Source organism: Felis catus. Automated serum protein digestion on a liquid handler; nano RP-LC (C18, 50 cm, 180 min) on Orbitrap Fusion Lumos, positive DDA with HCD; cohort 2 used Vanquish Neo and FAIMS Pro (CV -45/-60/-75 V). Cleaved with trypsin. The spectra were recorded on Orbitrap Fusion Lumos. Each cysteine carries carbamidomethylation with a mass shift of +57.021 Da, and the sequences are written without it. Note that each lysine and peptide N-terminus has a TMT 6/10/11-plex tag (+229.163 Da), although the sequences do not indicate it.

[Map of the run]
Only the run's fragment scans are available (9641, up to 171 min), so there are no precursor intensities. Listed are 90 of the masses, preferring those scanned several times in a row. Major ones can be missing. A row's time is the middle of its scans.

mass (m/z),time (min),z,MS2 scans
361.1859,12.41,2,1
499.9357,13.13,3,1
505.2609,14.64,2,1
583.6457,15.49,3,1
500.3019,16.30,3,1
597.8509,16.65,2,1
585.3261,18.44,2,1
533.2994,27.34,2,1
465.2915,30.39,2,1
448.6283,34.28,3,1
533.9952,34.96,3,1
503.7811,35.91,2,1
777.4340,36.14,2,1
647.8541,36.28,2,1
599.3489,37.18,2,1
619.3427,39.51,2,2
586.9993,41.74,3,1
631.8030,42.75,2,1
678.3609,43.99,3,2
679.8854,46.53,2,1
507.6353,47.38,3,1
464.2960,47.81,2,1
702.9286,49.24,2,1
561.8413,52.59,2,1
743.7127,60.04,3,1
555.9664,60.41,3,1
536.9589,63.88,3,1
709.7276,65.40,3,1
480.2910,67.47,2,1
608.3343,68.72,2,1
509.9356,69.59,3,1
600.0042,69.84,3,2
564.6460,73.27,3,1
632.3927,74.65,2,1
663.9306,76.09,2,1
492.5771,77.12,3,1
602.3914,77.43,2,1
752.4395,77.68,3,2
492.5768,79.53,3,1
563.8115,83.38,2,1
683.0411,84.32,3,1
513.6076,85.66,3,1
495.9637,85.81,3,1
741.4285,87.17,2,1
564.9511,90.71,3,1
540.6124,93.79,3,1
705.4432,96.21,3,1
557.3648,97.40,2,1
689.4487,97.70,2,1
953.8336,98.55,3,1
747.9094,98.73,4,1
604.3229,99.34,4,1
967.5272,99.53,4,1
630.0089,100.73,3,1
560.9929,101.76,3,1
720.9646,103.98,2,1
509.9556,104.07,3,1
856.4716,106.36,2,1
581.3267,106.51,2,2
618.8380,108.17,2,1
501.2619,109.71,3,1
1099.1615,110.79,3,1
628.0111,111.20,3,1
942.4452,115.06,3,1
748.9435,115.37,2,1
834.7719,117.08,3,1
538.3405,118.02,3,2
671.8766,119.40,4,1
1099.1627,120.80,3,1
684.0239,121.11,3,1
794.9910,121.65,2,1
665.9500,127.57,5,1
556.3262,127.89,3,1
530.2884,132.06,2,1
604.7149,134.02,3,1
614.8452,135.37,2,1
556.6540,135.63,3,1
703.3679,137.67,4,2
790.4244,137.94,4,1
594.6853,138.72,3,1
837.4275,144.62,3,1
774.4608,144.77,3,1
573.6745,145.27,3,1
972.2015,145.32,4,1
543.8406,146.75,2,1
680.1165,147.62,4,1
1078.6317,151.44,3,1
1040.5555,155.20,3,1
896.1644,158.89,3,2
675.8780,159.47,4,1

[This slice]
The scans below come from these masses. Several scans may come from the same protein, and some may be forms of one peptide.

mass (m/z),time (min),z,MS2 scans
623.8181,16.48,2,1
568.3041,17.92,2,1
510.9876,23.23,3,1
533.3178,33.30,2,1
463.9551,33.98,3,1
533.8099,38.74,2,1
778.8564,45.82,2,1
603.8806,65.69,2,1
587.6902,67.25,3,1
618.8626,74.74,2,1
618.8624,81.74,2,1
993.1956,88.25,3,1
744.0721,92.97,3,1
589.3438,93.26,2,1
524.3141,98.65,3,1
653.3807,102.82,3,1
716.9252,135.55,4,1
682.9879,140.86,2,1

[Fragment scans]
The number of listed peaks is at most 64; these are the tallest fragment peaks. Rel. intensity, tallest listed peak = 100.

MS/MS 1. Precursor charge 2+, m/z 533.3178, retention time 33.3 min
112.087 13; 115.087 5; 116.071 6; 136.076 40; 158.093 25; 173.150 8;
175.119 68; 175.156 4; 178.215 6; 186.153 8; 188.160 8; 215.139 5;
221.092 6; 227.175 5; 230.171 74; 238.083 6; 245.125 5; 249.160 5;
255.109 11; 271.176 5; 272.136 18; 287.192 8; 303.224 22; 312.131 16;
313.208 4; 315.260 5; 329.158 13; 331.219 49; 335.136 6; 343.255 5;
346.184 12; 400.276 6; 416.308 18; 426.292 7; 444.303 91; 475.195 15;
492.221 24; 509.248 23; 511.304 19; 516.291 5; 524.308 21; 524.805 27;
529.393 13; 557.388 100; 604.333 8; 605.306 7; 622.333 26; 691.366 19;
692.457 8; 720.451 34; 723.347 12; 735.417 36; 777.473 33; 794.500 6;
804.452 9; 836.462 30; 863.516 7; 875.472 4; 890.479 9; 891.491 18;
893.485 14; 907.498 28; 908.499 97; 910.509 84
Peptide candidates:
- TIIYGNR (confidence 0.99)
Source protein: Ig lambda variable (A0A291NHB1)
Peak identities: {"R-NH3 immonium": 112.087, "Y immonium": 136.076, "y1-NH3": 158.093, "y1": 175.119, "internal-YG": 221.092, "internal-II": 227.175, "whole tag": 230.171, "y2-NH3": 272.136, "a1": 303.224, "y3-NH3": 329.158, "b1": 331.219, "internal-YGN": 335.136, "y3": 346.184, "a2": 416.308, "b2-H2O": 426.292, "b2": 444.303, "y4-NH3": 492.221, "y4": 509.248, "prec-H2O 2+": 524.308, "prec-NH3 2+": 524.805, "a3": 529.393, "b3": 557.388, "y5-NH3": 605.306, "y5": 622.333, "a4": 692.457, "b4": 720.451, "y6": 735.417, "b5": 777.473}

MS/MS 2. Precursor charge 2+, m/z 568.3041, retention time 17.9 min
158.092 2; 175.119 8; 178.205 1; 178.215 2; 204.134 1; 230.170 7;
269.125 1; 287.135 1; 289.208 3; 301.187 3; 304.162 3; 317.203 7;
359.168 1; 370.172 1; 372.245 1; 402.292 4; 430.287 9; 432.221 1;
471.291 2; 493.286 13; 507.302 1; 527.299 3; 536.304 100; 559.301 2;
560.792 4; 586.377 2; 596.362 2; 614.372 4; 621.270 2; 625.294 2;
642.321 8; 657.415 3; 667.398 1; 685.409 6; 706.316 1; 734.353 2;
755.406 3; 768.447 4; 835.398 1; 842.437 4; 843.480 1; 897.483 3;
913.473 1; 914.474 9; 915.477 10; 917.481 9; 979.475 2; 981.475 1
Peptide candidates:
- SLPSAM[Oxidation]ER (confidence 0.99)
Source protein: IgG constant region (A0A291NHE9)
Peak identities: {"y1-NH3": 158.092, "y1": 175.119, "whole tag": 230.170, "y2-NH3": 287.135, "a1": 289.208, "y2": 304.162, "b1": 317.203, "a2": 402.292, "b2": 430.287, "prec-CH4SO 2+": 536.304, "prec-H2O 2+": 559.301, "a4": 586.377, "b4-H2O": 596.362, "b4": 614.372, "y6-CH4SO": 642.321, "a5": 657.415, "b5-H2O": 667.398, "b5": 685.409, "y6": 706.316, "y7-CH4SO": 755.406, "b6-CH4SO": 768.447, "b7-CH4SO": 897.483}

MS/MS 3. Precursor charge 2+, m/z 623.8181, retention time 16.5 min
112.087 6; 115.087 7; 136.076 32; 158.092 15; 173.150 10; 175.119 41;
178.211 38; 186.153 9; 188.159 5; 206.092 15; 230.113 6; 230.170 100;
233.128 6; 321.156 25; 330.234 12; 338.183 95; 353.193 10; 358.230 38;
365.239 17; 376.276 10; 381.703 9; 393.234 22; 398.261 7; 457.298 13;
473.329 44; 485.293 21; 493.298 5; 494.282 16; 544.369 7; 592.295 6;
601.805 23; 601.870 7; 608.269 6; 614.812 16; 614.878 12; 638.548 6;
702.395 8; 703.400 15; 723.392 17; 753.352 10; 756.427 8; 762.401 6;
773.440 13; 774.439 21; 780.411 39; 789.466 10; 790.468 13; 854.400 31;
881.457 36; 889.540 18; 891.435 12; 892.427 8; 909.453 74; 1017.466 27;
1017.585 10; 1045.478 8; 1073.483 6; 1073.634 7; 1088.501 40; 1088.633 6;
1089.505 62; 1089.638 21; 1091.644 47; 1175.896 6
Peptide candidates:
- YTQTGEYR (confidence 0.98)
Source protein: CD44 antigen (CD44, A0ABI7YNP0)
Peak identities: {"R-NH3 immonium": 112.087, "Y immonium": 136.076, "y1-NH3": 158.092, "y1": 175.119, "whole tag": 230.170, "y2-NH3": 321.156, "y2": 338.183, "a1": 365.239, "b1": 393.234, "b2": 494.282, "y5-NH3": 608.269, "prec-H2O 2+": 614.812, "b4": 723.392, "y6": 753.352, "b5-H2O": 762.401, "b5": 780.411, "y7": 854.400, "a6": 881.457, "b6-H2O": 891.435, "b6-NH3": 892.427, "b6": 909.453}

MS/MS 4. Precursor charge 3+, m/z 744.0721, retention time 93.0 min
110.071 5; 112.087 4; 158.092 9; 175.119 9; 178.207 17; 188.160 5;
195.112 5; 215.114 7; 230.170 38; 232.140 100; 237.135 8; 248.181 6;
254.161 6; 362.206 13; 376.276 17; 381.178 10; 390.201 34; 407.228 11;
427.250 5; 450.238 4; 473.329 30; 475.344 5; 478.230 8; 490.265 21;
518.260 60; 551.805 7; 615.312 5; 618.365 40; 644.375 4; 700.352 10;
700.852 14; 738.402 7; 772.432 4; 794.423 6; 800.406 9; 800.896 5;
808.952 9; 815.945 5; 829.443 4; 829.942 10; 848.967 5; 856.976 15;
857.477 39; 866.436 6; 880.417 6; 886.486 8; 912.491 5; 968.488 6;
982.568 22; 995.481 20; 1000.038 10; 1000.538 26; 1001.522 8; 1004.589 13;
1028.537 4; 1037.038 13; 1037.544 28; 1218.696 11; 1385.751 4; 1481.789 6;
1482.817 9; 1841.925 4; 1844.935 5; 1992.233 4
Peptide candidates:
- CQPPPGEPRPLQALLDGR (confidence 0.99)
Source protein: Insulin-like growth factor-binding protein 3 (IGFBP3, A0ABI7X3Y3)
Peak identities: {"R-NH3 immonium": 112.087, "y1-NH3": 158.092, "y1": 175.119, "internal-PP": 195.112, "y2-NH3": 215.114, "whole tag": 230.170, "y2": 232.140, "internal-PR": 254.161, "a1": 362.206, "internal-PPGE": 381.178, "b1": 390.201, "internal-PPPGE": 478.230, "a2": 490.265, "b2": 518.260, "b3": 615.312, "y11 2+": 618.365, "y6": 644.375, "prec-NH3 3+": 738.402, "y7": 772.432, "b13 2+": 829.443, "y16 2+": 856.976, "b6": 866.436, "y17-NH3 2+": 912.491, "y9": 982.568, "b7": 995.481, "b16 2+": 1000.038, "b17 2+": 1028.537, "y11-NH3": 1218.696}

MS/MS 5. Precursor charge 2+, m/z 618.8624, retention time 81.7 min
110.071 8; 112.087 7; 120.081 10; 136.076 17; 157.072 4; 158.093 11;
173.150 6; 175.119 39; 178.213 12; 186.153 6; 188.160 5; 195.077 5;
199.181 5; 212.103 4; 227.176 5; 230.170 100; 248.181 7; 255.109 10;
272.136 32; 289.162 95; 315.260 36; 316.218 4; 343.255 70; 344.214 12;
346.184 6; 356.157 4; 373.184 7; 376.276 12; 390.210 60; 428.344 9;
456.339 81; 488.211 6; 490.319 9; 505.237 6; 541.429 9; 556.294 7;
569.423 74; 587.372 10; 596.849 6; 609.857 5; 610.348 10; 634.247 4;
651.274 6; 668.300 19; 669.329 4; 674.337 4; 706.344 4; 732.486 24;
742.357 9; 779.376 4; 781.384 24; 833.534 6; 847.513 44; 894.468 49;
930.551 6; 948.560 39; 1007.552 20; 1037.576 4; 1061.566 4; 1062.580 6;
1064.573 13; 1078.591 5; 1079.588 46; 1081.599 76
Peptide candidates: none found

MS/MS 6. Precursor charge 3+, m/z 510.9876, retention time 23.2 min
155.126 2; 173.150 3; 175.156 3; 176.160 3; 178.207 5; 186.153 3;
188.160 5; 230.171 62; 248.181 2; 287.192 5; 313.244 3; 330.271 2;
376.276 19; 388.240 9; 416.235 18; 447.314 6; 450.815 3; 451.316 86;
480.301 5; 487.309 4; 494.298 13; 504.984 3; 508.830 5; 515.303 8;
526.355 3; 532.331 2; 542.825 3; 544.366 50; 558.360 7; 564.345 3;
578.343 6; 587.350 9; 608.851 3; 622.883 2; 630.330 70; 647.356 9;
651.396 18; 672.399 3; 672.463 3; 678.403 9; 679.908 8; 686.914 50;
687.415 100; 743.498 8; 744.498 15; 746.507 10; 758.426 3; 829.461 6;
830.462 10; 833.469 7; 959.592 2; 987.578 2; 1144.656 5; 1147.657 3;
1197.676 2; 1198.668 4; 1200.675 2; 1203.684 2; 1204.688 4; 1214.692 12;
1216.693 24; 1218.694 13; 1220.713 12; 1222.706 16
Peptide candidates:
- GEVDKPAK (confidence 0.99)
Source protein: Interleukin 1 receptor accessory protein (IL1RAP, A0ABI7YTU3)
Peak identities: {"whole tag": 230.171, "b1": 287.192, "y1": 376.276, "a2": 388.240, "b2": 416.235, "y2": 447.314, "y4 2+": 451.316, "a3": 487.309, "b5 2+": 494.298, "prec-H2O 3+": 504.984, "y5 2+": 508.830, "b3": 515.303, "y3-H2O": 526.355, "b6 2+": 542.825, "y3": 544.366, "y6 2+": 558.360, "b7 2+": 578.343, "y7 2+": 622.883, "b4": 630.330}

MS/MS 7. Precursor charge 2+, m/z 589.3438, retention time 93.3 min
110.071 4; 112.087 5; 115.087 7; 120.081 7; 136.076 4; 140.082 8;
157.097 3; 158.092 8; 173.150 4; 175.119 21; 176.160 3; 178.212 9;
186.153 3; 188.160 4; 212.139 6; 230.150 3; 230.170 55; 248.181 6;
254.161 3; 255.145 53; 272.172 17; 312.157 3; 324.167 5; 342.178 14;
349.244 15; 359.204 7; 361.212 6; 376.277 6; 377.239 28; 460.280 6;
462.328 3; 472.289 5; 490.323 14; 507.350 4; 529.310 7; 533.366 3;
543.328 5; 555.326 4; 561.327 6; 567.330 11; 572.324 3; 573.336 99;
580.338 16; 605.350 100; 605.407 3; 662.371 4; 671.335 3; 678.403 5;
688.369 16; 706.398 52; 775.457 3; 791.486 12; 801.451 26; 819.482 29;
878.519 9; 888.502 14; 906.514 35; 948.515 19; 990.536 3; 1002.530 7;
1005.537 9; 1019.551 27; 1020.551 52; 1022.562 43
Peptide candidates:
- FLDTLSPR (confidence 0.99)
Source protein: Insulin-like growth factor-binding protein 3 (IGFBP3, A0ABI7X3Y3)
Peak identities: {"R-NH3 immonium": 112.087, "F immonium": 120.081, "y1-NH3": 158.092, "y1": 175.119, "whole tag": 230.170, "y2-H2O": 254.161, "y2-NH3": 255.145, "y2": 272.172, "y3-NH3": 342.178, "a1": 349.244, "y3": 359.204, "b1": 377.239, "a2": 462.328, "y4": 472.289, "b2": 490.323, "y5-H2O": 555.326, "y5": 573.336, "prec-H2O 2+": 580.338, "b3": 605.350, "y6-NH3": 671.335, "a4": 678.403, "y6": 688.369, "b4": 706.398, "a5": 791.486, "y7": 801.451, "b5": 819.482, "a6": 878.519, "b6-H2O": 888.502, "b6": 906.514}

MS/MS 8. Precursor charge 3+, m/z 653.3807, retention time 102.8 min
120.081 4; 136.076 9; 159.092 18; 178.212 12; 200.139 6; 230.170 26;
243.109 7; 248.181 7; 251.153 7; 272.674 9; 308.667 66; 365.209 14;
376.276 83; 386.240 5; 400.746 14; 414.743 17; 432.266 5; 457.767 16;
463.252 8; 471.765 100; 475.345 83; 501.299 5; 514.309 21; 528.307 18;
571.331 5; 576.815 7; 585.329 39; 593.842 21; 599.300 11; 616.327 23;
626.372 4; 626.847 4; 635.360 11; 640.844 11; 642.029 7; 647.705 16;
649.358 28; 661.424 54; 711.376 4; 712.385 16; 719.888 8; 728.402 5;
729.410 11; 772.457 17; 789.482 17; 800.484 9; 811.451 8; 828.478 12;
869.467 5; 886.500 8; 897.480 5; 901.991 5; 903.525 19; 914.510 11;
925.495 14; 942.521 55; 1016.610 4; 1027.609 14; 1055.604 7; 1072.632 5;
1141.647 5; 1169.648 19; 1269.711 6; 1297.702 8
Peptide candidates:
- RDDLVNINQWVK (confidence 0.99)
Source protein: Serpin domain-containing protein (SERPINF2, A0ABI8AJH7)
Peak identities: {"W immonium": 159.092, "whole tag": 230.170, "internal-NQ": 243.109, "b2 2+": 251.153, "b3 2+": 308.667, "b4 2+": 365.209, "y1": 376.276, "b5 2+": 414.743, "b6-NH3 2+": 463.252, "b6 2+": 471.765, "y2": 475.345, "b2": 501.299, "b7 2+": 528.307, "b8-NH3 2+": 576.815, "b8 2+": 585.329, "b3-NH3": 599.300, "b3": 616.327, "b9-NH3 2+": 640.844, "prec-NH3 3+": 647.705, "b9 2+": 649.358, "y3": 661.424, "b4-NH3": 712.385, "b4": 729.410, "y4-NH3": 772.457, "y4": 789.482, "a5": 800.484, "b5-NH3": 811.451, "b5": 828.478, "y5-NH3": 886.500, "y5": 903.525, "b6-NH3": 925.495, "b6": 942.521, "y6": 1016.610, "a7": 1027.609, "b7": 1055.604, "a8": 1141.647, "b8": 1169.648, "a9": 1269.711, "b9": 1297.702}

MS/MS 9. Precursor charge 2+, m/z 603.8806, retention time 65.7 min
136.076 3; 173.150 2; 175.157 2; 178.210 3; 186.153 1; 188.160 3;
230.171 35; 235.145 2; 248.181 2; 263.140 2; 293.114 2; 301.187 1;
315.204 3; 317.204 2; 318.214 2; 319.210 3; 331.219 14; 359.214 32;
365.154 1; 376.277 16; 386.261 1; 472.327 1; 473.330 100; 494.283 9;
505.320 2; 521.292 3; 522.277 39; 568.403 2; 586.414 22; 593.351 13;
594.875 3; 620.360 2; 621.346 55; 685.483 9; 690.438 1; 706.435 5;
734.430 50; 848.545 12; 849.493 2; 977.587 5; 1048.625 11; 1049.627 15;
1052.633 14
Peptide candidates: no reliable match

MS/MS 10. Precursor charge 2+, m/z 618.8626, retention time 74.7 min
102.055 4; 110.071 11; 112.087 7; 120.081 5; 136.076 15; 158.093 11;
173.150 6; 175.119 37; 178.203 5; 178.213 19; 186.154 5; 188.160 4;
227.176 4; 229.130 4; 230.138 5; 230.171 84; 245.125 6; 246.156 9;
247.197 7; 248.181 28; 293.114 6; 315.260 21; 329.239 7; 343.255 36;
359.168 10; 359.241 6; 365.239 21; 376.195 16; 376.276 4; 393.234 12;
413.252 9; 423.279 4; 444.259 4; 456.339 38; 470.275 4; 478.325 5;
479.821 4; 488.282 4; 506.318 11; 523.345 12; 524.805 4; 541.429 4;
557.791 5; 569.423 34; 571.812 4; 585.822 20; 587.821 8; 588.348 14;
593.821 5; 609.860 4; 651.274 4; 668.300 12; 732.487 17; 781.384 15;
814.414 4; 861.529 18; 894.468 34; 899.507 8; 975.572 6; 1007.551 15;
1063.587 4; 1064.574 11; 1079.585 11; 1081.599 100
Peptide candidates: no reliable match

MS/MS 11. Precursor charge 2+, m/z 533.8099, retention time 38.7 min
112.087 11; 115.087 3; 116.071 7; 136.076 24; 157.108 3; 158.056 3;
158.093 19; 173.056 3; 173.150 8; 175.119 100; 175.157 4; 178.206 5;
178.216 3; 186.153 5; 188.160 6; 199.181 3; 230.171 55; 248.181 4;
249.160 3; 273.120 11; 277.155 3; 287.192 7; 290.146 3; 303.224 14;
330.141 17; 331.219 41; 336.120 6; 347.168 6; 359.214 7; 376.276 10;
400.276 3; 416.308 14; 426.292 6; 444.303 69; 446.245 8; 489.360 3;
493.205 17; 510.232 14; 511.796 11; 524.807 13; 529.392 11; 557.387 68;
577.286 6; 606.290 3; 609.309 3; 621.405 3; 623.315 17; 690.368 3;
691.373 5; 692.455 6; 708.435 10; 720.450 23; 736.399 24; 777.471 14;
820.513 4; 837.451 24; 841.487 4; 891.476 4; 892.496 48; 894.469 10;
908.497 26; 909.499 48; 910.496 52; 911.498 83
Compared with scan 1, the neutral mass is about 0.98 Da heavier. The peaks in common include scan 1's b1, b2, b3, b4, b5 and y1. Moved by the same mass: that scan's y3 to 347.168, y4 to 510.232, y5 to 623.315, y6 to 736.399.
Peptide candidates:
- TIIYGN[Deamidated]R (confidence 0.99)
Source protein: Ig lambda variable (A0A291NHB1)
Peak identities: {"R-NH3 immonium": 112.087, "Y immonium": 136.076, "y1-H2O": 157.108, "y1-NH3": 158.093, "internal-GN[Deamidated]": 173.056, "y1": 175.119, "whole tag": 230.171, "internal-IY-CO": 249.160, "y2-NH3": 273.120, "internal-IY": 277.155, "y2": 290.146, "a1": 303.224, "y3-NH3": 330.141, "b1": 331.219, "internal-YGN[Deamidated]": 336.120, "y3": 347.168, "a2": 416.308, "b2-H2O": 426.292, "b2": 444.303, "y4-NH3": 493.205, "y4": 510.232, "prec-H2O 2+": 524.807, "a3": 529.392, "b3": 557.387, "y5-NH3": 606.290, "y5": 623.315, "a4": 692.455, "b4": 720.450, "y6": 736.399, "b5": 777.471, "b6": 892.496}

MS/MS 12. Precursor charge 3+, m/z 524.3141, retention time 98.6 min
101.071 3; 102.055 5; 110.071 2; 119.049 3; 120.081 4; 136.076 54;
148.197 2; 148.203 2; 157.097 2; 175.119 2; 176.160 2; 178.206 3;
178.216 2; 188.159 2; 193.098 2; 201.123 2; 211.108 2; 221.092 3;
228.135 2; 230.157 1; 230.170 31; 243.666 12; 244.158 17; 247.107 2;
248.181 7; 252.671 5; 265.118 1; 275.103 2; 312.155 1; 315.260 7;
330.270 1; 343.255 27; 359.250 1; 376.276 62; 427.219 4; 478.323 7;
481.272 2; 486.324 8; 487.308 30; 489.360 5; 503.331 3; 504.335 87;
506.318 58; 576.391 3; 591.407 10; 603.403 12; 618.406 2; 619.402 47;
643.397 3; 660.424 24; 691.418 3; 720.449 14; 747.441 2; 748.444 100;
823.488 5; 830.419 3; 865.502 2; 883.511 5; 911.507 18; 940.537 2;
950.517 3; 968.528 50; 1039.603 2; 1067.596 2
Peptide candidates:
- LYIEYGVQK (confidence 0.99)
Source protein: Interleukin 1 receptor accessory protein (IL1RAP, A0ABI7YTU3)
Peak identities: {"Q immonium": 101.071, "E immonium": 102.055, "Y immonium": 136.076, "internal-GV": 157.097, "internal-YG-CO": 193.098, "internal-YG": 221.092, "internal-VQ": 228.135, "whole tag": 230.170, "y2-NH3 2+": 244.158, "y2 2+": 252.671, "a1": 315.260, "b1": 343.255, "y1-NH3": 359.250, "y1": 376.276, "a2": 478.323, "y2-H2O": 486.324, "y2-NH3": 487.308, "y2": 504.335, "b2": 506.318, "a3": 591.407, "y3": 603.403, "b3": 619.402, "y4-NH3": 643.397, "y4": 660.424, "a4": 720.449, "b4": 748.444, "y5": 823.488, "a5": 883.511, "b5": 911.507, "a6": 940.537, "b6-H2O": 950.517, "b6": 968.528, "a7": 1039.603, "b7": 1067.596}

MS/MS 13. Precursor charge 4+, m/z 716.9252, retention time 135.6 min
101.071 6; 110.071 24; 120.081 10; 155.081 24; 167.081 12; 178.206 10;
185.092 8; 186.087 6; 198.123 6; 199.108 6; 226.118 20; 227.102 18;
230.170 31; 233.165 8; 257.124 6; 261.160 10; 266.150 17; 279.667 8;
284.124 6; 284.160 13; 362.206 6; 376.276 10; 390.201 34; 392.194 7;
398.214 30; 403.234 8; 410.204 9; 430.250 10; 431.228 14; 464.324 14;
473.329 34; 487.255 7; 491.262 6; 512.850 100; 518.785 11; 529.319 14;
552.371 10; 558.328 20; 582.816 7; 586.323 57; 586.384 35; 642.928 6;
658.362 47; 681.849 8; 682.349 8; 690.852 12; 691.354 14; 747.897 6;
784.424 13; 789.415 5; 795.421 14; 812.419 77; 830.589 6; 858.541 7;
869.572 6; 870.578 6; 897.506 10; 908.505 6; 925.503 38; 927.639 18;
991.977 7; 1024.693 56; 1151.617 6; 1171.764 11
Peptide candidates:
- CPVPEIPGAPSVFIFPPKPK (confidence 0.99)
Source protein: IgG constant region (A0A291NHE9)
Peak identities: {"F immonium": 120.081, "internal-PG": 155.081, "internal-PS-H2O": 167.081, "internal-PS": 185.092, "internal-PE-CO": 199.108, "internal-PGA": 226.118, "internal-PE": 227.102, "whole tag": 230.170, "internal-FI-CO": 233.165, "internal-FI": 261.160, "internal-PSV-H2O": 266.150, "internal-PSV": 284.160, "a1": 362.206, "y1": 376.276, "b1": 390.201, "internal-PGAPS": 410.204, "internal-PSVF": 431.228, "y4 2+": 464.324, "y2": 473.329, "b2": 487.255, "y5 2+": 512.850, "internal-PPK": 552.371, "a3": 558.328, "b3": 586.323, "y6 2+": 586.384, "y7 2+": 642.928, "a5": 784.424, "b5": 812.419, "y3": 830.589, "a6": 897.506, "b6": 925.503, "y4": 927.639, "y5": 1024.693, "y6": 1171.764}

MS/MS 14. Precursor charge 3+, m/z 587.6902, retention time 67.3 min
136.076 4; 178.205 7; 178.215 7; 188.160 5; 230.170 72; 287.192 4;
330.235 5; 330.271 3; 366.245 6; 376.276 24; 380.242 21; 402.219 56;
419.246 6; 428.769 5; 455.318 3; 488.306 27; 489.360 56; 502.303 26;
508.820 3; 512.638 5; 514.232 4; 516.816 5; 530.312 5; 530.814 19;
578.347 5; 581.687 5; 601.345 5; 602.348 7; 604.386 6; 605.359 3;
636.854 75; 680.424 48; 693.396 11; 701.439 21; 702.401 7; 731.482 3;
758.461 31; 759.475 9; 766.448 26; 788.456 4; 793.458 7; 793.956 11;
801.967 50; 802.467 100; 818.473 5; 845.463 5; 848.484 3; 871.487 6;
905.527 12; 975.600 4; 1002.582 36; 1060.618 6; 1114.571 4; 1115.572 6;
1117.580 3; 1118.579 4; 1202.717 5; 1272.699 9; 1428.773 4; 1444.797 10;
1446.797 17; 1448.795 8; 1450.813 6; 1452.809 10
Peptide candidates:
- GDKPFGPDLK (confidence 0.99)
Source protein: Serpin domain-containing protein (SERPINF2, A0ABI8AJH7)
Peak identities: {"whole tag": 230.170, "b1": 287.192, "y1": 376.276, "b3 2+": 380.242, "b2": 402.219, "b4 2+": 428.769, "internal-KP": 455.318, "y2": 489.360, "b5 2+": 502.303, "internal-PFGPD": 514.232, "b6 2+": 530.814, "prec-H2O 3+": 581.687, "y3": 604.386, "b8 2+": 636.854, "y8 2+": 680.424, "b9 2+": 693.396, "y4": 701.439, "a3": 731.482, "y5": 758.461, "b3": 759.475, "y6": 905.527, "y7": 1002.582, "b6": 1060.618, "b8": 1272.699}

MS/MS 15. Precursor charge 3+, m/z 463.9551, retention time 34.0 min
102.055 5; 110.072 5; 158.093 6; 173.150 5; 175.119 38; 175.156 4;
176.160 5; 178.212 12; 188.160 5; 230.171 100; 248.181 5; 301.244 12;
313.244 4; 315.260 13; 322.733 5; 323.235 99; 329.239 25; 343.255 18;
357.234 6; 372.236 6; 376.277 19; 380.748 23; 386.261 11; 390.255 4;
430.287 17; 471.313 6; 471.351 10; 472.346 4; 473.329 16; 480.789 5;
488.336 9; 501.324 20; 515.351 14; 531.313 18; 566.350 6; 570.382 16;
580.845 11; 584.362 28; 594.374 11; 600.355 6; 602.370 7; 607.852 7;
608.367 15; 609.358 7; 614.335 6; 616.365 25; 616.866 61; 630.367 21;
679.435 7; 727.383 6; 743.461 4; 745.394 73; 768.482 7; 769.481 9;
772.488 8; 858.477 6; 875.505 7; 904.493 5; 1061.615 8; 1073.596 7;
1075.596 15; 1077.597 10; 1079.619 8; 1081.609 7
Peptide candidates:
- VTAEDLKR (confidence 0.99)
Source protein: Interleukin 1 receptor accessory protein (IL1RAP, A0ABI7YTU3)
Peak identities: {"E immonium": 102.055, "y1-NH3": 158.093, "y1": 175.119, "whole tag": 230.171, "a1": 301.244, "y3 2+": 323.235, "b1": 329.239, "y4-NH3 2+": 372.236, "y4 2+": 380.748, "b2": 430.287, "internal-LK": 471.351, "a3": 473.329, "y6 2+": 480.789, "b3": 501.324, "y2-NH3": 515.351, "y7 2+": 531.313, "a4": 602.370, "b7 2+": 608.367, "b4": 630.367, "b5-H2O": 727.383, "y4-NH3": 743.461, "b5": 745.394, "b6": 858.477, "y7": 1061.615}

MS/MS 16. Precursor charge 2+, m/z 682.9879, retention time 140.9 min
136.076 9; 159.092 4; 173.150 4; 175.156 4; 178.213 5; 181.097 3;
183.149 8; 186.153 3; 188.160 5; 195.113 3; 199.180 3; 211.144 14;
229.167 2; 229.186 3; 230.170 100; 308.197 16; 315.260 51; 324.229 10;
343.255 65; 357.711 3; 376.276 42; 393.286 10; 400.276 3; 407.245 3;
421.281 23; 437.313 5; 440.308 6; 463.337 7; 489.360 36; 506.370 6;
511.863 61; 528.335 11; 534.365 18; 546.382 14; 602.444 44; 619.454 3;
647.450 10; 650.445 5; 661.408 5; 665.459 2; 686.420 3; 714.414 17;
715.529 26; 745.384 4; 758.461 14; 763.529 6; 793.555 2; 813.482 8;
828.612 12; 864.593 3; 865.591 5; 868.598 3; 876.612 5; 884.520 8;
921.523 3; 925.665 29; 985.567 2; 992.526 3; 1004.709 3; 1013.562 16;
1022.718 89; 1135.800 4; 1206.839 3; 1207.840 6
Peptide candidates:
- LPPLILLK (confidence 0.95)
Source protein: Serpin domain-containing protein (SERPINF2, A0ABI8AJH7)
Peak identities: {"internal-PL-CO": 183.149, "internal-PP": 195.113, "internal-PL": 211.144, "whole tag": 230.170, "internal-PPL": 308.197, "a1": 315.260, "internal-PLI": 324.229, "b1": 343.255, "y1": 376.276, "internal-PPLI": 421.281, "internal-PLIL": 437.313, "b2": 440.308, "y6 2+": 463.337, "y2": 489.360, "y7 2+": 511.863, "internal-PPLIL": 534.365, "y3": 602.444, "internal-PPLILL": 647.450, "b4": 650.445, "y4": 715.529, "b5": 763.529, "y5": 828.612, "b6": 876.612, "y6": 925.665, "y7": 1022.718}

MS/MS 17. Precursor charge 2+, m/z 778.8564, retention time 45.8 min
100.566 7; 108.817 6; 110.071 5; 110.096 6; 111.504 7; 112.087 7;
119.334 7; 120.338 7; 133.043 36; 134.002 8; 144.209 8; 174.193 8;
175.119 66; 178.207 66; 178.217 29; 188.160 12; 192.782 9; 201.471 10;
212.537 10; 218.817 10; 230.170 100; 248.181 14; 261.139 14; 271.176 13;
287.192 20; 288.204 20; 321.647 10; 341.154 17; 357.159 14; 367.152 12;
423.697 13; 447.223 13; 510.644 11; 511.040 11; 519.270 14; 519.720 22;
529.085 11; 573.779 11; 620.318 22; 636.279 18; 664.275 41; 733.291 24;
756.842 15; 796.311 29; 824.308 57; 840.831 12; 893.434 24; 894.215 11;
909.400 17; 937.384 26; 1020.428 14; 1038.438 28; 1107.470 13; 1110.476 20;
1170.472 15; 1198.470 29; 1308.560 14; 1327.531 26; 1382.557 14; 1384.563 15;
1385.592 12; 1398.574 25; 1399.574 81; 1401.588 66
Peptide candidates:
- GCGCCLTCALR (confidence 0.99)
Source protein: Insulin-like growth factor-binding protein 3 (IGFBP3, A0ABI7X3Y3)
Peak identities: {"R-NH3 immonium": 112.087, "C(cam) immonium": 133.043, "y1": 175.119, "whole tag": 230.170, "y2-NH3": 271.176, "b1": 287.192, "y2": 288.204, "b2": 447.223, "y4": 519.270, "y5": 620.318, "a4": 636.279, "b4": 664.275, "a5": 796.311, "b5": 824.308, "y7": 893.434, "a6": 909.400, "b6": 937.384, "b7-H2O": 1020.428, "b7": 1038.438, "y9": 1110.476, "a8": 1170.472, "b8": 1198.470}

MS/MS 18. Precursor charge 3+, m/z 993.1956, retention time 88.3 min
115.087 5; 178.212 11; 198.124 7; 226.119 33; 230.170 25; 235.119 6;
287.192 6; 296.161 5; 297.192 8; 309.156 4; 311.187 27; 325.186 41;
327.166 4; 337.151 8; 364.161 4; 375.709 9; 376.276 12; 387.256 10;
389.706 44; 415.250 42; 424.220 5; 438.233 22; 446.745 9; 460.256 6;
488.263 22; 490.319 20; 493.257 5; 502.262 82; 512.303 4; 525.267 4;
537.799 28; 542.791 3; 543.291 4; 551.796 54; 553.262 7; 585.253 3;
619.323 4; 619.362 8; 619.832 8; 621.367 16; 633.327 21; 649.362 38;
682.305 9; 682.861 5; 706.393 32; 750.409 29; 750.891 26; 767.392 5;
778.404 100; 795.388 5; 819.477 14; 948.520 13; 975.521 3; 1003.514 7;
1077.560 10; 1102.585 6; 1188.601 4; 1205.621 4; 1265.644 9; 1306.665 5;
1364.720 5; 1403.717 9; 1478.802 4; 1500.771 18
Peptide candidates:
- GQPHEPQVYVLPPTQEELSENK (confidence 0.99)
Source protein: IgG constant region (A0A291NHE9)
Peak identities: {"internal-QP-CO": 198.124, "internal-QP": 226.119, "whole tag": 230.170, "internal-PH": 235.119, "b1": 287.192, "internal-PPT": 296.161, "internal-PTQ-H2O": 309.156, "b4 2+": 325.186, "internal-PTQ": 327.166, "internal-PHE": 364.161, "y1": 376.276, "a2": 387.256, "b5 2+": 389.706, "b2": 415.250, "internal-PPTQ": 424.220, "b6 2+": 438.233, "y2": 490.319, "b7-H2O 2+": 493.257, "b7 2+": 502.262, "b3": 512.303, "b8-H2O 2+": 542.791, "b8-H2O 2+ isotope": 543.291, "b8 2+": 551.796, "internal-PPTQE": 553.262, "internal-PTQEE": 585.253, "y3": 619.362, "a4": 621.367, "b9 2+": 633.327, "b4": 649.362, "internal-PPTQEE": 682.305, "b10 2+": 682.861, "y4": 706.393, "a5": 750.409, "y11 2+": 750.891, "b5": 778.404, "y5": 819.477, "y6": 948.520, "a7": 975.521, "b7": 1003.514, "y7": 1077.560, "b8": 1102.585, "y8-NH3": 1188.601, "y8": 1205.621, "b9": 1265.644, "y9": 1306.665, "b10": 1364.720, "y10": 1403.717, "y11": 1500.771}

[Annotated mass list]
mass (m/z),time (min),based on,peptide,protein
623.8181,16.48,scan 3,YTQTGEYR,CD44
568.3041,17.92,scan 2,SLPSAM[Oxidation]ER,IgG constant region (A0A291NHE9)
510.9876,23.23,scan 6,GEVDKPAK,IL1RAP
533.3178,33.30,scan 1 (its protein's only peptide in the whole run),TIIYGNR,Ig lambda variable (A0A291NHB1) (rests on one peptide)
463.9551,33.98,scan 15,VTAEDLKR,IL1RAP
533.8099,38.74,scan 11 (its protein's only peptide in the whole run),TIIYGN[Deamidated]R,Ig lambda variable (A0A291NHB1) (rests on one peptide)
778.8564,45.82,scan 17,GCGCCLTCALR,IGFBP3
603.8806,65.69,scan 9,not assigned,-
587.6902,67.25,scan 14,GDKPFGPDLK,SERPINF2
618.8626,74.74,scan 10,not assigned,-
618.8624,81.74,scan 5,not assigned,-
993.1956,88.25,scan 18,GQPHEPQVYVLPPTQEELSENK,IgG constant region (A0A291NHE9)
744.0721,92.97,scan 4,CQPPPGEPRPLQALLDGR,IGFBP3
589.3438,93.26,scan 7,FLDTLSPR,IGFBP3
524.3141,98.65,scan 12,LYIEYGVQK,IL1RAP
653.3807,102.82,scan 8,RDDLVNINQWVK,SERPINF2
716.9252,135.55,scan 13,CPVPEIPGAPSVFIFPPKPK,IgG constant region (A0A291NHE9)
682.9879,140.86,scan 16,LPPLILLK,SERPINF2

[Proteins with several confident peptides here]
- Scans 2, 13 and 18: 3 peptides of IgG constant region (A0A291NHE9). These scans cover residues 104-123, 202-209 and 216-237 of its 324 residues.
- Scans 4, 7 and 17: 3 peptides of Insulin-like growth factor-binding protein 3 (IGFBP3, A0ABI7X3Y3). These scans cover residues 68-78, 96-113 and 228-235 of its 293 residues.
- Scans 6, 12 and 15: 3 peptides of Interleukin 1 receptor accessory protein (IL1RAP, A0ABI7YTU3). These scans cover residues 319-327, 491-498 and 509-516 of its 855 residues.
- Scans 8, 14 and 16: 3 peptides of Serpin domain-containing protein (SERPINF2, A0ABI8AJH7). These scans cover residues 52-59, 206-217 and 474-483 of its 499 residues.